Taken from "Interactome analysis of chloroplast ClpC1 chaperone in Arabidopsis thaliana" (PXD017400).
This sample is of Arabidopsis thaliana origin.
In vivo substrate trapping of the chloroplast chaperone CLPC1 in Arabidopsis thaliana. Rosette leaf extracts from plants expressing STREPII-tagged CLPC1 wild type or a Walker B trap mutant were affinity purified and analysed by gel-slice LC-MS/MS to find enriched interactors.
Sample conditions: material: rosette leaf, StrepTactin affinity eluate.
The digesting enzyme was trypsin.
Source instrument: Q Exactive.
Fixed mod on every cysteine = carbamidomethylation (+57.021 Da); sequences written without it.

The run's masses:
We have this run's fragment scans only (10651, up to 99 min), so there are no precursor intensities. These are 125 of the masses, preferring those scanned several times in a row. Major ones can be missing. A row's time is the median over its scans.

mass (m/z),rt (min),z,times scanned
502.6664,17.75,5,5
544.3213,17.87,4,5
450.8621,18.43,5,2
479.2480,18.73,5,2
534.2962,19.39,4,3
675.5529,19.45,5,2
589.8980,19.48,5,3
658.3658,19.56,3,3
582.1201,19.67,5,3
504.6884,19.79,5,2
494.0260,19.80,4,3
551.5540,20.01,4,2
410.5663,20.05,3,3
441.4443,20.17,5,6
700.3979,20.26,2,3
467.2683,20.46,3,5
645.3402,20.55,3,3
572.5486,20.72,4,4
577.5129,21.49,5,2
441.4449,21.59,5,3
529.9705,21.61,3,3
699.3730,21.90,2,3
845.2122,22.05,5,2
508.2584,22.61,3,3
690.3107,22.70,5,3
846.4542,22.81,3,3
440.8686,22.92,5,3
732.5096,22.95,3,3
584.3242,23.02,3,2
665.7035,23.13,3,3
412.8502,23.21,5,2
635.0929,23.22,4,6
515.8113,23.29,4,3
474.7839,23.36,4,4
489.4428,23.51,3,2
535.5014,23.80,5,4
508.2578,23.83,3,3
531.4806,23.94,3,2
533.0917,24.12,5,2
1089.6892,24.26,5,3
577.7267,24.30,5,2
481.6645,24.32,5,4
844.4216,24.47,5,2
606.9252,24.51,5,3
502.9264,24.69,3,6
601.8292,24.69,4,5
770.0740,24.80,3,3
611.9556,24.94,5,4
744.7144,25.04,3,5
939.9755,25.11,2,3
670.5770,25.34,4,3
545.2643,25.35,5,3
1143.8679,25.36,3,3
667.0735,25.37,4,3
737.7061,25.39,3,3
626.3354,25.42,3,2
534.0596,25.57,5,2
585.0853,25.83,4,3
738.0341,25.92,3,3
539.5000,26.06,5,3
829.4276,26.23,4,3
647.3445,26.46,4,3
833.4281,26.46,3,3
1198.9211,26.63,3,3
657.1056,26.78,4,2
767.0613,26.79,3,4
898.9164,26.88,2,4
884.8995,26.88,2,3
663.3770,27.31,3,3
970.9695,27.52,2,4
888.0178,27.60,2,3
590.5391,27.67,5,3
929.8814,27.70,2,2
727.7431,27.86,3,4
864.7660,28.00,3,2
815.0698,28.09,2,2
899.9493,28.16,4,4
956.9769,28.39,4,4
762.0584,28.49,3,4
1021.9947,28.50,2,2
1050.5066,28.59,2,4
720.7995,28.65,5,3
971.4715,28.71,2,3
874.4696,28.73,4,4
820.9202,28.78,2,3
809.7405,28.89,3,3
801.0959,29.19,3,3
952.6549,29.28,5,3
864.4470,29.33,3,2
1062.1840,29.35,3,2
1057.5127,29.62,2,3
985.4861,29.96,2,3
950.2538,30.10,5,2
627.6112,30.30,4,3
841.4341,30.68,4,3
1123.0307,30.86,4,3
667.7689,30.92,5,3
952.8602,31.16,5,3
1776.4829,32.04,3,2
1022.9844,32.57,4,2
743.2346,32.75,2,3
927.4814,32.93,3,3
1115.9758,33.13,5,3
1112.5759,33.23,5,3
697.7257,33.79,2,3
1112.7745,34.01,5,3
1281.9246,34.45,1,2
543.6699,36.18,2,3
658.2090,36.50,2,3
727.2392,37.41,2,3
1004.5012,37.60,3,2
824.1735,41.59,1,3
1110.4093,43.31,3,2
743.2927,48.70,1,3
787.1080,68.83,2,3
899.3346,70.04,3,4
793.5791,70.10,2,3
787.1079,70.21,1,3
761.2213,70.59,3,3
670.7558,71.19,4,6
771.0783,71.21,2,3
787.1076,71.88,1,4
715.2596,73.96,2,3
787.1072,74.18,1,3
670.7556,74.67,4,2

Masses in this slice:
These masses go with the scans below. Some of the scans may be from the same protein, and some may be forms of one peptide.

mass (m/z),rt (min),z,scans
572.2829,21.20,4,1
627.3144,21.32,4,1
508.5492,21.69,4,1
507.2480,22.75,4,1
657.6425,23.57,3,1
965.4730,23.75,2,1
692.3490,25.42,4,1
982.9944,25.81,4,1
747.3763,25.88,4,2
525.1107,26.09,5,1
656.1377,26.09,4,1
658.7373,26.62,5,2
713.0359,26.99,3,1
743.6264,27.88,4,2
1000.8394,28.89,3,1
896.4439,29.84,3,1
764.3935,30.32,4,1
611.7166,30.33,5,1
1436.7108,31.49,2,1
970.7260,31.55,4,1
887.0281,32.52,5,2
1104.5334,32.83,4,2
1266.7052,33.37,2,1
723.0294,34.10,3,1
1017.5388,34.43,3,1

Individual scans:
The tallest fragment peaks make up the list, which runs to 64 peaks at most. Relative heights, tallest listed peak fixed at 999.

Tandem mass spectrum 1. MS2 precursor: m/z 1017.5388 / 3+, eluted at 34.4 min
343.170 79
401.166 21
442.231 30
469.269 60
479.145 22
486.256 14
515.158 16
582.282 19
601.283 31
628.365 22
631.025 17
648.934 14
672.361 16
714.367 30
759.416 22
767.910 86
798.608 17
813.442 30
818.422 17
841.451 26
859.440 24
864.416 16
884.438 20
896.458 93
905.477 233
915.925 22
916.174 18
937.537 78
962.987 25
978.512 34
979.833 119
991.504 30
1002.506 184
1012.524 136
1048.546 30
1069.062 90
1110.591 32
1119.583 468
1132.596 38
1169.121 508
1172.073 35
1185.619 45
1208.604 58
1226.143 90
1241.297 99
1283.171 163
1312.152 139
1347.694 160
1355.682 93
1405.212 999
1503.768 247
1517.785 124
Peaks accounted for:
937.537,y8
469.269,y8²⁺
767.910,y14²⁺
841.451,y15²⁺ +F
905.477,y16²⁺ +Q
962.987,y17²⁺ +D
1012.524,y18²⁺ +V
1069.062,y19²⁺ +L
1119.583,y20²⁺ +T
1169.121,y21²⁺ +V
1283.171,y23²⁺ +DI
1347.694,y24²⁺ +E
1405.212,y25²⁺ +D
486.256,b4
601.283,b5 +D
714.367,b6 +I
813.442,b7 +V
1517.785,y14-NH3
1110.591,y20-H2O²⁺
991.504,b18-NH3²⁺
First choice: IKDEDIVTLVDQFPGQSIDFFGALRAR [secure, 99%]

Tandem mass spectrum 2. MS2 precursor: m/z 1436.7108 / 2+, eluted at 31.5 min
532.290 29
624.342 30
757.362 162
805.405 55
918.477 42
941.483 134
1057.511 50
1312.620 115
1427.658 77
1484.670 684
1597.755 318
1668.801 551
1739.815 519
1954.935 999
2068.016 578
Peaks accounted for:
757.362,y7
941.483,y9 +AI
1312.620,y13
1427.658,y14 +D
1484.670,y15 +G
1597.755,y16 +L
1668.801,y17 +A
1739.815,y18 +A
1954.935,y20 +SQ
2068.016,y21 +L
805.405,b7
918.477,b8 +L
624.342,b6-H2O
First choice: VQLAETYLSQAALGDANADAIGRGTFYG [probable, 90%]

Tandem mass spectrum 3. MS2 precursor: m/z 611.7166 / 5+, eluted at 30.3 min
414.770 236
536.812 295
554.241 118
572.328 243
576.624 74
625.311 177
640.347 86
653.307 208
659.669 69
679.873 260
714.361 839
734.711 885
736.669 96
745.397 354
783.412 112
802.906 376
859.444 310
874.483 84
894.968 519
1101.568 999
Peaks accounted for:
414.770,y7²⁺
536.812,y9²⁺ +ED
572.328,y10²⁺ +A
679.873,y12²⁺ +NT
745.397,y13²⁺ +M
802.906,y14²⁺ +D
859.444,y15²⁺ +L
894.968,y16²⁺ +A
1101.568,y20²⁺
734.711,y20³⁺
625.311,b12-NH3²⁺
First choice: SIGMIDHVPGMKALDMNTAEDAIVRLTR [probable, 90%]

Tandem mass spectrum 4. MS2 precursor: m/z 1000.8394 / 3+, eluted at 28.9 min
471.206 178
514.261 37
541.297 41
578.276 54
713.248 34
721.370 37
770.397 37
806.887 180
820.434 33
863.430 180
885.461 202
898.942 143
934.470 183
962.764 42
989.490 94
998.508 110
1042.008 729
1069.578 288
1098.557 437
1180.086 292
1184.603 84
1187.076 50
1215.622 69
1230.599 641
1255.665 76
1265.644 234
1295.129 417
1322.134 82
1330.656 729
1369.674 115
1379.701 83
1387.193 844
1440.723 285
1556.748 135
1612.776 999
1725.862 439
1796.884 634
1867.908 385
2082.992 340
Compared with scan 2, this peptide measures about 128.09 Da heavier. Shifted by that mass: that scan's y7 to 885.461 (y8 here), y9 to 1069.578 (y10 here), y13 to 1440.723 (y14 here), y15 to 1612.776 (y16 here), y16 to 1725.862 (y17 here).
Peaks accounted for:
514.261,y4
885.461,y8
1069.578,y10 +AI
1184.603,y11 +D
1255.665,y12 +A
1369.674,y13 +N
1440.723,y14 +A
1612.776,y16 +GD
806.887,y16²⁺
1725.862,y17 +L
863.430,y17²⁺
1796.884,y18 +A
898.942,y18²⁺
1867.908,y19 +A
934.470,y19²⁺
998.508,y20²⁺ +Q
2082.992,y21 +S
1042.008,y21²⁺
1098.557,y22²⁺ +L
1180.086,y23²⁺ +Y
1230.599,y24²⁺ +T
1295.129,y25²⁺ +E
1330.656,y26²⁺ +A
1387.193,y27²⁺ +L
541.297,b5
989.490,y20-H2O²⁺
1322.134,y26-NH3²⁺
First choice: VQLAETYLSQAALGDANADAIGRGTFYGK [secure, 99%]

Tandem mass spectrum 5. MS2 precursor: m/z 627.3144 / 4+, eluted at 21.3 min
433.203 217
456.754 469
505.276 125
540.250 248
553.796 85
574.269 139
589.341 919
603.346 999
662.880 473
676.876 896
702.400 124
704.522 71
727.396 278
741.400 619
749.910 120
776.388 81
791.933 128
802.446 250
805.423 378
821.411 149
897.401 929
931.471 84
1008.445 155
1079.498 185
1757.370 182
Peaks accounted for:
897.401,y7
456.754,b8²⁺
505.276,b9²⁺ +P
553.796,b10²⁺ +P
603.346,b11²⁺ +V
676.876,b12²⁺ +F
741.400,b13²⁺ +E
805.423,b14²⁺ +Q
1008.445,y8-NH3
First choice: RLVNSREGPPVFEQPEMTYEK [probable, 90%]

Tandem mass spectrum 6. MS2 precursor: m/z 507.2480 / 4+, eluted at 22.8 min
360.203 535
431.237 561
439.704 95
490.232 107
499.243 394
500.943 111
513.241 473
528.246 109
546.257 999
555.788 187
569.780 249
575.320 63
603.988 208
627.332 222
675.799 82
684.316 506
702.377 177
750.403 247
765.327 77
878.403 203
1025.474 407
Peaks accounted for:
360.203,y4
431.237,y5 +A
546.257,y6 +D
765.327,b6
878.403,b7 +L
439.704,b7²⁺
1025.474,b8 +F
513.241,b8²⁺
569.780,b9²⁺ +I
684.316,b11²⁺ +ND
528.246,y6-H2O
675.799,b11-NH3²⁺
490.232,int FIND
First choice: KGKMCCLFINDLDAGAGR [probable, 90%]

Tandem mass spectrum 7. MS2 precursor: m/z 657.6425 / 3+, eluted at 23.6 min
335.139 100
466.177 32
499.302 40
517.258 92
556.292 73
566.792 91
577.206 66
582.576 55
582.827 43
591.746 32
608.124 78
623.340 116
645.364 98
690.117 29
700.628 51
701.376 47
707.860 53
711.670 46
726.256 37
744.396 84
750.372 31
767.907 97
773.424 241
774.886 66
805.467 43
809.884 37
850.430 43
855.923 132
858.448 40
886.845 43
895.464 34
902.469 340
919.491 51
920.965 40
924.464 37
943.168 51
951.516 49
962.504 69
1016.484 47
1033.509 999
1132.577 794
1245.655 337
Peaks accounted for:
645.364,y5
773.424,y6 +Q
902.469,y7 +E
1033.509,y8 +M
517.258,y8²⁺
1132.577,y9 +V
566.792,y9²⁺
1245.655,y10 +L
623.340,y10²⁺
855.923,y14²⁺
726.256,b6
499.302,y4-NH3
1016.484,y8-NH3
577.206,b5-H2O
466.177,int YGNM
First choice: MEYGNMLVMEQENVKR [probable, 90%]

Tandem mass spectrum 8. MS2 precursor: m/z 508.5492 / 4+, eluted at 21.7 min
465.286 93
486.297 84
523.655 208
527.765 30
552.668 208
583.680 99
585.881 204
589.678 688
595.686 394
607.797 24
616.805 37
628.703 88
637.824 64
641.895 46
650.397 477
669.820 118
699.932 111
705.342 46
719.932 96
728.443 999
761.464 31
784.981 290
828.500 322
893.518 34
Peaks accounted for:
465.286,y8²⁺
585.881,y10²⁺ +KI
650.397,y11²⁺ +E
699.932,y12²⁺ +V
728.443,y13²⁺ +G
784.981,y14²⁺ +L
523.655,y14³⁺
595.686,y16³⁺ +ES
628.703,y17³⁺ +V
828.500,b15²⁺
552.668,b15³⁺
641.895,y11-NH3²⁺
719.932,y13-NH3²⁺
First choice: FVESLGVEKIGKRLVNSR [secure, 99%]

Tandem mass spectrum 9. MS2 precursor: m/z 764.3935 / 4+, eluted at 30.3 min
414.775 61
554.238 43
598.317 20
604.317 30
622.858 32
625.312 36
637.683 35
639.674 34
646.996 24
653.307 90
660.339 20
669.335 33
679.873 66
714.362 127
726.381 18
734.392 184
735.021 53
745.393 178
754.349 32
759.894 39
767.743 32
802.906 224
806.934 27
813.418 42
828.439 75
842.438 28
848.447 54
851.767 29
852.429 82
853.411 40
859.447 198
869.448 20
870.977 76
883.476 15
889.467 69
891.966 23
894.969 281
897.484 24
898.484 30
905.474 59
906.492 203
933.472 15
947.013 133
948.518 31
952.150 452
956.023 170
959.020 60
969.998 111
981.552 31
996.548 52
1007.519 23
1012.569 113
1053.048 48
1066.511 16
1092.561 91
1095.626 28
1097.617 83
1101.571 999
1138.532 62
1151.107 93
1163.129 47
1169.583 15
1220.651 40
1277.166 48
Same neutral mass as scan 3, at another charge and at about the same time. The peaks in common include scan 3's y7²⁺, y12²⁺, y13²⁺, y14²⁺, y15²⁺, y16²⁺ and y20²⁺.
Peaks accounted for:
414.775,y7²⁺
622.858,y11²⁺
679.873,y12²⁺ +N
745.393,y13²⁺ +M
802.906,y14²⁺ +D
859.447,y15²⁺ +L
894.969,y16²⁺ +A
959.020,y17²⁺ +K
639.674,y17³⁺
1053.048,y19²⁺ +GM
1101.571,y20²⁺ +P
1151.107,y21²⁺ +V
767.743,y21³⁺
813.418,y22³⁺ +H
1277.166,y23²⁺ +D
851.767,y23³⁺
889.467,y24³⁺ +I
952.150,y26³⁺ +GM
714.362,y26⁴⁺
754.349,b7
853.411,b8 +V
1138.532,b11 +PGM
669.335,b13²⁺ +KA
1092.561,y20-H2O²⁺
625.312,b12-NH3²⁺
660.339,b13-H2O²⁺
759.894,p-H2O⁴⁺
First choice: SIGMIDHVPGMKALDMNTAEDAIVRLTR [secure, 99%]

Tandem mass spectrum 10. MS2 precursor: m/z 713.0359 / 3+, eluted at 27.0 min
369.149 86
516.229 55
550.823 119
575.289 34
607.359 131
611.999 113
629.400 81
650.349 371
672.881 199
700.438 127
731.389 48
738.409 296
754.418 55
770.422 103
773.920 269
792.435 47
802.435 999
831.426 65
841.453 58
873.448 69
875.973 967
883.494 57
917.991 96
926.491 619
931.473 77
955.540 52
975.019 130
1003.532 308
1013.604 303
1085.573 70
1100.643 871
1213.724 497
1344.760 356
Peaks accounted for:
629.400,y6
700.438,y7 +A
1013.604,y10 +GQK
1100.643,y11 +S
550.823,y11²⁺
1213.724,y12 +I
607.359,y12²⁺
1344.760,y13 +M
672.881,y13²⁺
738.409,y14²⁺ +M
773.920,y15²⁺ +A
802.435,y16²⁺ +G
875.973,y17²⁺ +F
926.491,y18²⁺ +T
975.019,y19²⁺ +P
650.349,y19³⁺
1003.532,y20²⁺ +G
917.991,y18-NH3²⁺
516.229,b5-H2O
First choice: MGPTFGAMMISGQKAGQLALK [secure, 99%]

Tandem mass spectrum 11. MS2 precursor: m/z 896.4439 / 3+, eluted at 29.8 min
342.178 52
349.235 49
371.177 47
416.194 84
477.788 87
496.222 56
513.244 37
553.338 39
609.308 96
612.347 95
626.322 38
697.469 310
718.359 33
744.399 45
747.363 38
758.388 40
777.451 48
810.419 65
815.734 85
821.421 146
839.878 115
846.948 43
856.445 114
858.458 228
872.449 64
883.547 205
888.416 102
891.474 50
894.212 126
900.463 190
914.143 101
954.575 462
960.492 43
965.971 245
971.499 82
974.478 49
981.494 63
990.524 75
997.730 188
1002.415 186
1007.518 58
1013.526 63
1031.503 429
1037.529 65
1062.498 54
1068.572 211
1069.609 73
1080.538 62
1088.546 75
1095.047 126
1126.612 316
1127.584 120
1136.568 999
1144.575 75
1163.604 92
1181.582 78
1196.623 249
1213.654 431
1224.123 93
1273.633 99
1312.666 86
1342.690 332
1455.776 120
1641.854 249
Peaks accounted for:
697.469,y6
349.235,y6²⁺
883.547,y8 +GE
954.575,y9 +A
477.788,y9²⁺
1069.609,y10 +N(+0.98)
1126.612,y11 +G
1213.654,y12 +S
1342.690,y13 +E
1455.776,y14 +L
1641.854,y16 +GE
821.421,y16²⁺
900.463,y18²⁺ +SA
965.971,y19²⁺ +M
1031.503,y20²⁺ +M
1136.568,y22²⁺ +PI
416.194,b4
513.244,b5 +P
626.322,b6 +I
888.416,b8 +MM
1196.623,y12-NH3
1127.584,y22-H2O²⁺
496.222,b5-NH3
609.308,b6-NH3
First choice: MGINPIMMSAGELESGN(+0.98)AGEPAKLIR [secure, 99%]

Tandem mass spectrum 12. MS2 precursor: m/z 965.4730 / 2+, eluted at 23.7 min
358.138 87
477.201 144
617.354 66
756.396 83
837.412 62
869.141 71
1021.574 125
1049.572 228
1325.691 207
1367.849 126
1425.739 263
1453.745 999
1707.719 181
Peaks accounted for:
477.201,y4
756.396,b7
1049.572,b10 +PPV
1325.691,b12 +FE
1453.745,b13 +Q
1021.574,a10
1425.739,a13
First choice: LVNSREGPPVFEQPEMT [probable, 90%]

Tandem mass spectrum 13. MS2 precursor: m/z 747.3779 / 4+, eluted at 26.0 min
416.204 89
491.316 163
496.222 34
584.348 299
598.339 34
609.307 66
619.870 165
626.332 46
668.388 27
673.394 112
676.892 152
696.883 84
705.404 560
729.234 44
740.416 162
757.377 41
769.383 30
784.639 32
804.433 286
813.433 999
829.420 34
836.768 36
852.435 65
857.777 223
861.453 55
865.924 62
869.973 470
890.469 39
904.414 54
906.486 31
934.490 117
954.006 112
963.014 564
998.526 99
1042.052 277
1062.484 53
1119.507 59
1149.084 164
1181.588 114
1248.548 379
Peaks accounted for:
491.316,y8²⁺
584.348,y10²⁺ +GE
619.870,y11²⁺ +A
676.892,y12²⁺ +N
705.404,y13²⁺ +G
813.433,y15²⁺ +ES
869.973,y16²⁺ +L
934.490,y17²⁺ +E
963.014,y18²⁺ +G
998.526,y19²⁺ +A
1042.052,y20²⁺ +S
857.777,y24³⁺
416.204,b4
626.332,b6 +PI
757.377,b7 +M
904.414,b8 +M(+15.99)
1062.484,b10 +SA
1119.507,b11 +G
1248.548,b12 +E
668.388,y12-NH3²⁺
696.883,y13-NH3²⁺
740.416,y14-NH3²⁺
804.433,y15-H2O²⁺
861.453,y16-NH3²⁺
954.006,y18-H2O²⁺
496.222,b5-NH3
609.307,b6-NH3
598.339,a6
First choice: MGINPIMM(+15.99)SAGELESGNAGEPAKLIRQR [probable, 90%]; or MGINPIM(+15.99)MSAGELESGNAGEPAKLIRQR [outside chance, 5%]
The peaks do not settle the modification site.

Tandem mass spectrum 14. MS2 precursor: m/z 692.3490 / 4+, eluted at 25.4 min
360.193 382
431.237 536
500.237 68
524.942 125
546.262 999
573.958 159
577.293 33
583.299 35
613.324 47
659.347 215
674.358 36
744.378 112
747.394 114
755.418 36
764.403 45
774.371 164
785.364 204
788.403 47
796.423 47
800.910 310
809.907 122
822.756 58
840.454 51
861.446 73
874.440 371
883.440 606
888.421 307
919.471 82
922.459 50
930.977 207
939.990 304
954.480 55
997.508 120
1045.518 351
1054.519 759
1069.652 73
Compared with scan 6, the neutral mass is about 740.40 Da heavier. The peaks in common include that scan's y4, y5 and y6. Shifted by that mass, divided by the ion's charge: that scan's b7²⁺ to 809.907 (b14²⁺ here), b8²⁺ to 883.440 (b15²⁺ here), b9²⁺ to 939.990 (b16²⁺ here), b11²⁺ to 1054.519 (b18²⁺ here).
Peaks accounted for:
360.193,y4
431.237,y5 +A
546.262,y6 +D
659.347,y7 +L
774.371,y8 +D
888.421,y9 +N
500.237,b5
613.324,b6 +I
809.907,b14²⁺
883.440,b15²⁺ +F
939.990,b16²⁺ +I
1054.519,b18²⁺ +ND
800.910,b14-H2O²⁺
874.440,b15-H2O²⁺
930.977,b16-H2O²⁺
1045.518,b18-H2O²⁺
First choice: EAADLIKKGKMCCLFINDLDAGAGR [probable, 90%]

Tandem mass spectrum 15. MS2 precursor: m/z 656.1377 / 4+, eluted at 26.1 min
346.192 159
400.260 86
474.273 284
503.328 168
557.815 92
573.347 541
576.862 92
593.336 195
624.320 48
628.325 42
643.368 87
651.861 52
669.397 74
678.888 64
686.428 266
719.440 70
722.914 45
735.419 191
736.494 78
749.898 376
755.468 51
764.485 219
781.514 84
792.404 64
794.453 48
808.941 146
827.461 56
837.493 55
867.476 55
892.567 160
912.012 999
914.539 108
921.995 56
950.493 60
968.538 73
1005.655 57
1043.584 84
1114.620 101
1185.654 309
Peaks accounted for:
474.273,y4
573.347,y5 +V
686.428,y6 +I
400.260,y7²⁺ +L
914.539,y8 +D
1043.584,y9 +E
1114.620,y10 +A
557.815,y10²⁺
1185.654,y11 +A
593.336,y11²⁺
735.419,y14²⁺ +NAV
808.941,y15²⁺ +F
764.485,b7
892.567,b8 +K
1005.655,b9 +L
503.328,b9²⁺
576.862,b10²⁺ +F
669.397,b12²⁺ +NA
912.012,b17²⁺
968.538,b18²⁺ +L
First choice: LLARPNVKLFNAVAAEDLIVKGNR [secure, 99%]

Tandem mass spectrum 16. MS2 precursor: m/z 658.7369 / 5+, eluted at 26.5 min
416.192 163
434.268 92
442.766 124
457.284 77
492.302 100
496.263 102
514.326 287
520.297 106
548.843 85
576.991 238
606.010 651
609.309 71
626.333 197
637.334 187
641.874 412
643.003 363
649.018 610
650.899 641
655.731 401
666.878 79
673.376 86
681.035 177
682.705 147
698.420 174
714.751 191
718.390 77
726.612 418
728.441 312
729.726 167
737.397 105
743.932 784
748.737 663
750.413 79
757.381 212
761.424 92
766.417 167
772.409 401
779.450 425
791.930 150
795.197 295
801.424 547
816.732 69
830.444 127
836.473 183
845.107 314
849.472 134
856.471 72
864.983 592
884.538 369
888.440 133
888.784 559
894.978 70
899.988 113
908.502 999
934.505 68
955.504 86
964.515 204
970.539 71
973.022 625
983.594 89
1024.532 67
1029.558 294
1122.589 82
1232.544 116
Relative to scan 11, the neutral mass is about 602.34 Da heavier. The peaks in common include scan 11's b4 and b6. Shifted by that mass, divided by the ion's charge: scan 11's y16²⁺ to 1122.589 (y20²⁺ here).
Peaks accounted for:
650.899,y10²⁺
434.268,y10³⁺
743.932,y12²⁺ +GE
779.450,y13²⁺ +A
836.473,y14²⁺ +N
864.983,y15²⁺ +G
576.991,y15³⁺
908.502,y16²⁺ +S
606.010,y16³⁺
973.022,y17²⁺ +E
649.018,y17³⁺
1029.558,y18²⁺ +L
729.726,y19³⁺ +E
1122.589,y20²⁺ +G
748.737,y20³⁺
772.409,y21³⁺ +A
801.424,y22³⁺ +S
845.107,y23³⁺ +M
888.784,y24³⁺ +M
416.192,b4
626.333,b6 +PI
757.381,b7 +M
1232.544,b12
761.424,y5-NH3
856.471,y15-NH3²⁺
899.988,y16-NH3²⁺
964.515,y17-NH3²⁺
609.309,b6-NH3
First choice: MGINPIMMSAGELESGNAGEPAKLIRQRYR [secure, 99%]

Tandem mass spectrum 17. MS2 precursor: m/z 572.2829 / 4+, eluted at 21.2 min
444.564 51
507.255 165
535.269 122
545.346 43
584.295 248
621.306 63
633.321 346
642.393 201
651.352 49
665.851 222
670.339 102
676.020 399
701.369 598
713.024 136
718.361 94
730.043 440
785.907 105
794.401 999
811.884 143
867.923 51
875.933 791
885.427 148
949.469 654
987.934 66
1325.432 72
Peaks accounted for:
665.851,y11²⁺
701.369,y12²⁺ +A
794.401,y13²⁺ +W
875.933,y14²⁺ +Y
584.295,y14³⁺
949.469,y15²⁺ +F
633.321,y15³⁺
676.020,y16³⁺ +K
785.907,y13-NH3²⁺
First choice: MEKFYWAPTREDRIGVCK [probable, 90%]

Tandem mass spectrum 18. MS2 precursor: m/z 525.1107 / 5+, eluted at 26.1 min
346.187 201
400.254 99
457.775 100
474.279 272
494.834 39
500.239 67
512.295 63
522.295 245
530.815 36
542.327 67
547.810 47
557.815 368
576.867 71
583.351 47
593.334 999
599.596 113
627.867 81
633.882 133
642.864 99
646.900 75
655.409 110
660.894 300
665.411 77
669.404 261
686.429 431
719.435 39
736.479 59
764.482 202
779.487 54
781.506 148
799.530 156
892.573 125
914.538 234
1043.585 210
Same neutral mass as scan 15, at another charge and at about the same time. Recurring here: scan 15's b12²⁺, y4, y6, y7²⁺, y8, y9, y10²⁺ and y11²⁺.
Peaks accounted for:
346.187,y3 +GNR
474.279,y4 +K
686.429,y6 +IV
400.254,y7²⁺ +L
914.538,y8 +D
457.775,y8²⁺
1043.585,y9 +E
522.295,y9²⁺
557.815,y10²⁺ +A
593.334,y11²⁺ +A
642.864,y12²⁺ +V
665.411,b6
764.482,b7 +V
892.573,b8 +K
576.867,b10²⁺ +LF
633.882,b11²⁺ +N
669.404,b12²⁺ +A
660.894,b12-NH3²⁺
736.479,a7
First choice: LLARPNVKLFNAVAAEDLIVKGNR [secure, 99%]

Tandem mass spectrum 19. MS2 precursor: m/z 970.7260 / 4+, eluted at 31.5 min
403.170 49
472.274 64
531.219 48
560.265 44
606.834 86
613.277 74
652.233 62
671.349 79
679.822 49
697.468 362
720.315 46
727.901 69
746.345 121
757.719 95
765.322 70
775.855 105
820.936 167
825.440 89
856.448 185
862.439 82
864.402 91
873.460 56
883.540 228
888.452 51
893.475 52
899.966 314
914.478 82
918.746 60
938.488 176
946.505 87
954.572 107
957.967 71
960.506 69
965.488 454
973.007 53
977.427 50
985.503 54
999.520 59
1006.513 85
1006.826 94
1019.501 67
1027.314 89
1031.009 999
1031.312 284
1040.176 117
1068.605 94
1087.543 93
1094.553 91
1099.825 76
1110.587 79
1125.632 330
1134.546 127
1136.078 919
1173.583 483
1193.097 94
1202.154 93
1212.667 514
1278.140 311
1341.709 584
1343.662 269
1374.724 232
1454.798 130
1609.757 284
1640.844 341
Compared with scan 11, this peptide measures about 1192.57 Da heavier. The peaks in common include scan 11's y6, y8 and y9.
Peaks accounted for:
697.468,y6
883.540,y8 +GE
954.572,y9 +A
1068.605,y10 +N
1125.632,y11 +G
1212.667,y12 +S
606.834,y12²⁺
1341.709,y13 +E
671.349,y13²⁺
1454.798,y14 +L
727.901,y14²⁺
1640.844,y16 +GE
820.936,y16²⁺
856.448,y17²⁺ +A
899.966,y18²⁺ +S
965.488,y19²⁺ +M
1031.009,y20²⁺ +M
1087.543,y21²⁺ +I
1136.078,y22²⁺ +P
757.719,y22³⁺
1193.097,y23²⁺ +N
1278.140,y25²⁺ +GI
1343.662,y26²⁺ +M
652.233,b5
765.322,b6 +L
864.402,b7 +V
1609.757,b14
977.427,b8-H2O
531.219,int QCEL
First choice: SFQCELVMAKMGINPIMMSAGELESGNAGEPAKLIR [secure, 99%]

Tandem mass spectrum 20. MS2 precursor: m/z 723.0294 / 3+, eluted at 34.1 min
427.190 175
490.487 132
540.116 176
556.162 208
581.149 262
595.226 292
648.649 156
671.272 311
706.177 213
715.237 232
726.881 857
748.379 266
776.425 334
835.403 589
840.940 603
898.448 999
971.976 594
Peaks accounted for:
748.379,y7
835.403,y8 +S
726.881,y12²⁺
776.425,y13²⁺ +V
840.940,y14²⁺ +E
898.448,y15²⁺ +D
971.976,y16²⁺ +F
First choice: (-17.03)-QIFDEVWRKFSGLGQMSR [probable, 90%]

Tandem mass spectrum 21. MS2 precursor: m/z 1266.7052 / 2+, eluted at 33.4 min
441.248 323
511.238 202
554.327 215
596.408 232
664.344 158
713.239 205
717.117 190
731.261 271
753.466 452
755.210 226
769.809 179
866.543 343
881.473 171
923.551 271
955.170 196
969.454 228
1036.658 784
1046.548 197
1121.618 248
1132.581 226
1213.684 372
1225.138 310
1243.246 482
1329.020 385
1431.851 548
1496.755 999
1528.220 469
Peaks accounted for:
1496.755,y15
441.248,b5
554.327,b6 +L
753.466,b8 +KA
866.543,b9 +L
923.551,b10 +G
1036.658,b11 +L
1431.851,b15
First choice: AGQLALKALGLPNAIDGTLVGNLSPE [probable, 90%]

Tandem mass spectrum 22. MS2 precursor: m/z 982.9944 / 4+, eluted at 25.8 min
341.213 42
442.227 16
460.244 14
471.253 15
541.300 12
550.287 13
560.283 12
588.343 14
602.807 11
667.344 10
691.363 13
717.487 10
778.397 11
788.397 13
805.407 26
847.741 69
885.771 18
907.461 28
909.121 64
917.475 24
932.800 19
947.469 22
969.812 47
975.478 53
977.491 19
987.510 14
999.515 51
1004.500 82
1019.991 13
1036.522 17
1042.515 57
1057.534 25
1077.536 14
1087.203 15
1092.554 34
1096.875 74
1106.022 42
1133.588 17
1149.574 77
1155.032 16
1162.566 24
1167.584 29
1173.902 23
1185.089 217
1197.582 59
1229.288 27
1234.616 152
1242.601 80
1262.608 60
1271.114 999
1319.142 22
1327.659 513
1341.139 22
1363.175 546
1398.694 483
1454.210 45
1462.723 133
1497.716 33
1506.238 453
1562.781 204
Relative to scan 4, the neutral mass is about 928.45 Da heavier. Recurring here: scan 4's b5. Moved by the same mass, divided by the ion's charge: that scan's y16²⁺ to 1271.114 (y24²⁺ here), y17²⁺ to 1327.659 (y25²⁺ here), y18²⁺ to 1363.175 (y26²⁺ here), y19²⁺ to 1398.694 (y27²⁺ here), y20²⁺ to 1462.723 (y28²⁺ here).
Peaks accounted for:
460.244,y4
588.343,y5 +K
947.469,y8 +TEE
907.461,y16²⁺
999.515,y18²⁺ +AI
1092.554,y20²⁺ +AD
1149.574,y21²⁺ +N
1185.089,y22²⁺ +A
1242.601,y23²⁺ +D
1271.114,y24²⁺ +G
847.741,y24³⁺
1327.659,y25²⁺ +L
1363.175,y26²⁺ +A
909.121,y26³⁺
1398.694,y27²⁺ +A
932.800,y27³⁺
1462.723,y28²⁺ +Q
975.478,y28³⁺
1506.238,y29²⁺ +S
1004.500,y29³⁺
1562.781,y30²⁺ +L
1234.616,y35³⁺
541.300,b5
805.407,b7 +TY
1133.588,b10 +LSQ
442.227,y4-H2O
1262.608,y24-NH3²⁺
1319.142,y25-NH3²⁺
1454.210,y28-NH3²⁺
1497.716,y29-NH3²⁺
987.510,b9-H2O
First choice: VQLAETYLSQAALGDANADAIGRGTFYGKTEEKEPSK [secure, 99%]

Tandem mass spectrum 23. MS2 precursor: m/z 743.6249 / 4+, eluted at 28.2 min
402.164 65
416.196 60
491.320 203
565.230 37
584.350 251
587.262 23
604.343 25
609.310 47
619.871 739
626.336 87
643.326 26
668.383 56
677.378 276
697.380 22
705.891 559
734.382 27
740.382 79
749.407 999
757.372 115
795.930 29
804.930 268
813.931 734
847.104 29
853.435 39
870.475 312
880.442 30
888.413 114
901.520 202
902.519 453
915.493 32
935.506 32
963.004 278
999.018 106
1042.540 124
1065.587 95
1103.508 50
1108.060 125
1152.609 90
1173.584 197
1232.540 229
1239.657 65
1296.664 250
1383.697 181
Compared with scan 11, the neutral mass is about 284.16 Da heavier. The peaks in common include scan 11's b4, b6 and b8. Shifted by that mass, divided by the ion's charge: scan 11's y6²⁺ to 491.320 (y8²⁺ here), y9²⁺ to 619.871 (y11²⁺ here), y18²⁺ to 1042.540 (y20²⁺ here), y19²⁺ to 1108.060 (y21²⁺ here), y20²⁺ to 1173.584 (y22²⁺ here).
Peaks accounted for:
491.320,y8²⁺
584.350,y10²⁺ +GE
619.871,y11²⁺ +A
677.378,y12²⁺ +N(+0.98)
705.891,y13²⁺ +G
749.407,y14²⁺ +S
813.931,y15²⁺ +E
870.475,y16²⁺ +L
999.018,y19²⁺ +AGE
1042.540,y20²⁺ +S
1108.060,y21²⁺ +M
1173.584,y22²⁺ +M
416.196,b4
626.336,b6 +PI
757.372,b7 +M
888.413,b8 +M
1103.508,b11 +SAG
1232.540,b12 +E
668.383,y12-H2O²⁺
697.380,y13-NH3²⁺
804.930,y15-H2O²⁺
1383.697,y26-NH3²⁺
609.310,b6-NH3
First choice: MGINPIMMSAGELESGN(+0.98)AGEPAKLIRQR [secure, 98%]

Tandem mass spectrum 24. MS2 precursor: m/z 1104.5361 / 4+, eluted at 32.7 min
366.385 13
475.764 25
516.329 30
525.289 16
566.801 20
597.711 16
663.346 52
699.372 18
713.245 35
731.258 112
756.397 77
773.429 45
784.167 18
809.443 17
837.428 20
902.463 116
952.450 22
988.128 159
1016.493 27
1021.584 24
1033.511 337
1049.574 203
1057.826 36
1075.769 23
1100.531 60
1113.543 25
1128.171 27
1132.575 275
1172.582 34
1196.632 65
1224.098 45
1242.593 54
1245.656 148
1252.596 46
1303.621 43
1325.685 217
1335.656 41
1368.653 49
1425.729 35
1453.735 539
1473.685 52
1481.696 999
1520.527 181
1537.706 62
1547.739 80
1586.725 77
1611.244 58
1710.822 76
Relative to scan 7, the neutral mass is about 2444.21 Da heavier. The peaks in common include that scan's y6, y7, y8, y9, y9²⁺ and y10.
Peaks accounted for:
516.329,y4
773.429,y6 +QE
902.463,y7 +E
1033.511,y8 +M
1132.575,y9 +V
566.801,y9²⁺
1245.656,y10 +L
1547.739,y13 +GNM
1710.822,y14 +Y
1252.596,y20²⁺
1368.653,y22²⁺ +MT
1481.696,y24²⁺ +PE
988.128,y24³⁺
699.372,b6
756.397,b7 +G
475.764,b9²⁺ +PP
1049.574,b10 +V
525.289,b10²⁺
1196.632,b11 +F
1325.685,b12 +E
663.346,b12²⁺
1453.735,b13 +Q
1016.493,y8-NH3
First choice: LVNSREGPPVFEQPEMTYEKLMEYGNMLVMEQENVKR [probable, 90%]

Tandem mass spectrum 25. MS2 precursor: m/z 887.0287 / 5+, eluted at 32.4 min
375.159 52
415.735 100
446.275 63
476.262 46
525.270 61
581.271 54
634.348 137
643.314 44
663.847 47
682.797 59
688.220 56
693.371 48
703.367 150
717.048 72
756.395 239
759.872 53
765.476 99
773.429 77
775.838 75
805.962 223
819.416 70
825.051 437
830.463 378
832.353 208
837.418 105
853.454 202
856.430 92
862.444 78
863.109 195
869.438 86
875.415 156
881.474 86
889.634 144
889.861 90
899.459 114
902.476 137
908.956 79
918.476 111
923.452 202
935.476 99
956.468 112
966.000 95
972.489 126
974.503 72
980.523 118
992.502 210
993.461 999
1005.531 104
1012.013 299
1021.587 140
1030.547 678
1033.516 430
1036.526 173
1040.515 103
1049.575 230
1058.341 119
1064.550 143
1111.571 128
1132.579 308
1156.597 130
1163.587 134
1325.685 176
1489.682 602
Peaks accounted for:
773.429,y6
902.476,y7 +E
1033.516,y8 +M
1132.579,y9 +V
1489.682,y24²⁺
993.461,y24³⁺
756.395,b7
853.454,b8 +P
1049.575,b10 +PV
1325.685,b12 +FE
956.468,b17²⁺
1021.587,a10
First choice: LVNSREGPPVFEQPEMTYEKLM(+15.99)EYGNMLVMEQENVKR [uncertain, 45%]; or LVNSREGPPVFEQPEMTYEKLMEYGNM(+15.99)LVMEQENVKR [outside chance, 35%]; or LVNSREGPPVFEQPEM(+15.99)TYEKLMEYGNMLVMEQENVKR [outside chance, 5%]
The peaks do not settle the modification site.

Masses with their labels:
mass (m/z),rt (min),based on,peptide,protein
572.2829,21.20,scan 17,MEKFYWAPTREDRIGVCK,RCA
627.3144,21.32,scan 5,RLVNSREGPPVFEQPEMTYEK,RCA
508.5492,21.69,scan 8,FVESLGVEKIGKRLVNSR,RCA
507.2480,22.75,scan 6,KGKMCCLFINDLDAGAGR,RCA
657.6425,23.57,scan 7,MEYGNMLVMEQENVKR,RCA
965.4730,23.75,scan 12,LVNSREGPPVFEQPEMT,RCA
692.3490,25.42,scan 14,EAADLIKKGKMCCLFINDLDAGAGR,RCA
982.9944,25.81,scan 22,VQLAETYLSQAALGDANADAIGRGTFYGKTEEKEPSK,a variant or close relative of RCA
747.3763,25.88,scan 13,MGINPIMM(+15.99)SAGELESGNAGEPAKLIRQR (site uncertain),RCA
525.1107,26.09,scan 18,LLARPNVKLFNAVAAEDLIVKGNR,THI1
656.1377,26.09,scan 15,LLARPNVKLFNAVAAEDLIVKGNR,THI1
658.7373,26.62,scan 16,MGINPIMMSAGELESGNAGEPAKLIRQRYR,RCA
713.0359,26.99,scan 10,MGPTFGAMMISGQKAGQLALK,THI1
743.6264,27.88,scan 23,MGINPIMMSAGELESGN(+0.98)AGEPAKLIRQR,RCA
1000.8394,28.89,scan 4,VQLAETYLSQAALGDANADAIGRGTFYGK,RCA
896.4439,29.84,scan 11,MGINPIMMSAGELESGN(+0.98)AGEPAKLIR,RCA
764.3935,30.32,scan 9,SIGMIDHVPGMKALDMNTAEDAIVRLTR,THI1
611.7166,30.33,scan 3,SIGMIDHVPGMKALDMNTAEDAIVRLTR,THI1
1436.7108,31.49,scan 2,VQLAETYLSQAALGDANADAIGRGTFYG,RCA
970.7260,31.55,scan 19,SFQCELVMAKMGINPIMMSAGELESGNAGEPAKLIR,RCA
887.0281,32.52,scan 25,LVNSREGPPVFEQPEMTYEKLM(+15.99)EYGNMLVMEQENVKR (site uncertain),RCA
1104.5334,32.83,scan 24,LVNSREGPPVFEQPEMTYEKLMEYGNMLVMEQENVKR,RCA
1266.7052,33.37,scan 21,AGQLALKALGLPNAIDGTLVGNLSPE,THI1
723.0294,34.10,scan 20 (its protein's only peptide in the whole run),(-17.03)-QIFDEVWRKFSGLGQMSR,HCF173 (rests on one peptide)
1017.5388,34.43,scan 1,IKDEDIVTLVDQFPGQSIDFFGALRAR,RCA

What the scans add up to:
- Scans 1, 2, 4, 5, 6, 7, 8, 11, 12, 13, 14, 16, 17, 19, 22, 23, 24 and 25: 16 peptides of Ribulose bisphosphate carboxylase/oxygenase activase, chloroplastic (RCA, P10896) or of its close relatives.
- Scans 3, 9, 10, 15, 18 and 21: 4 peptides of Thiamine thiazole synthase, chloroplastic (THI1, Q38814). These scans cover residues 173-196, 247-274 and 296-335 of its 349 residues.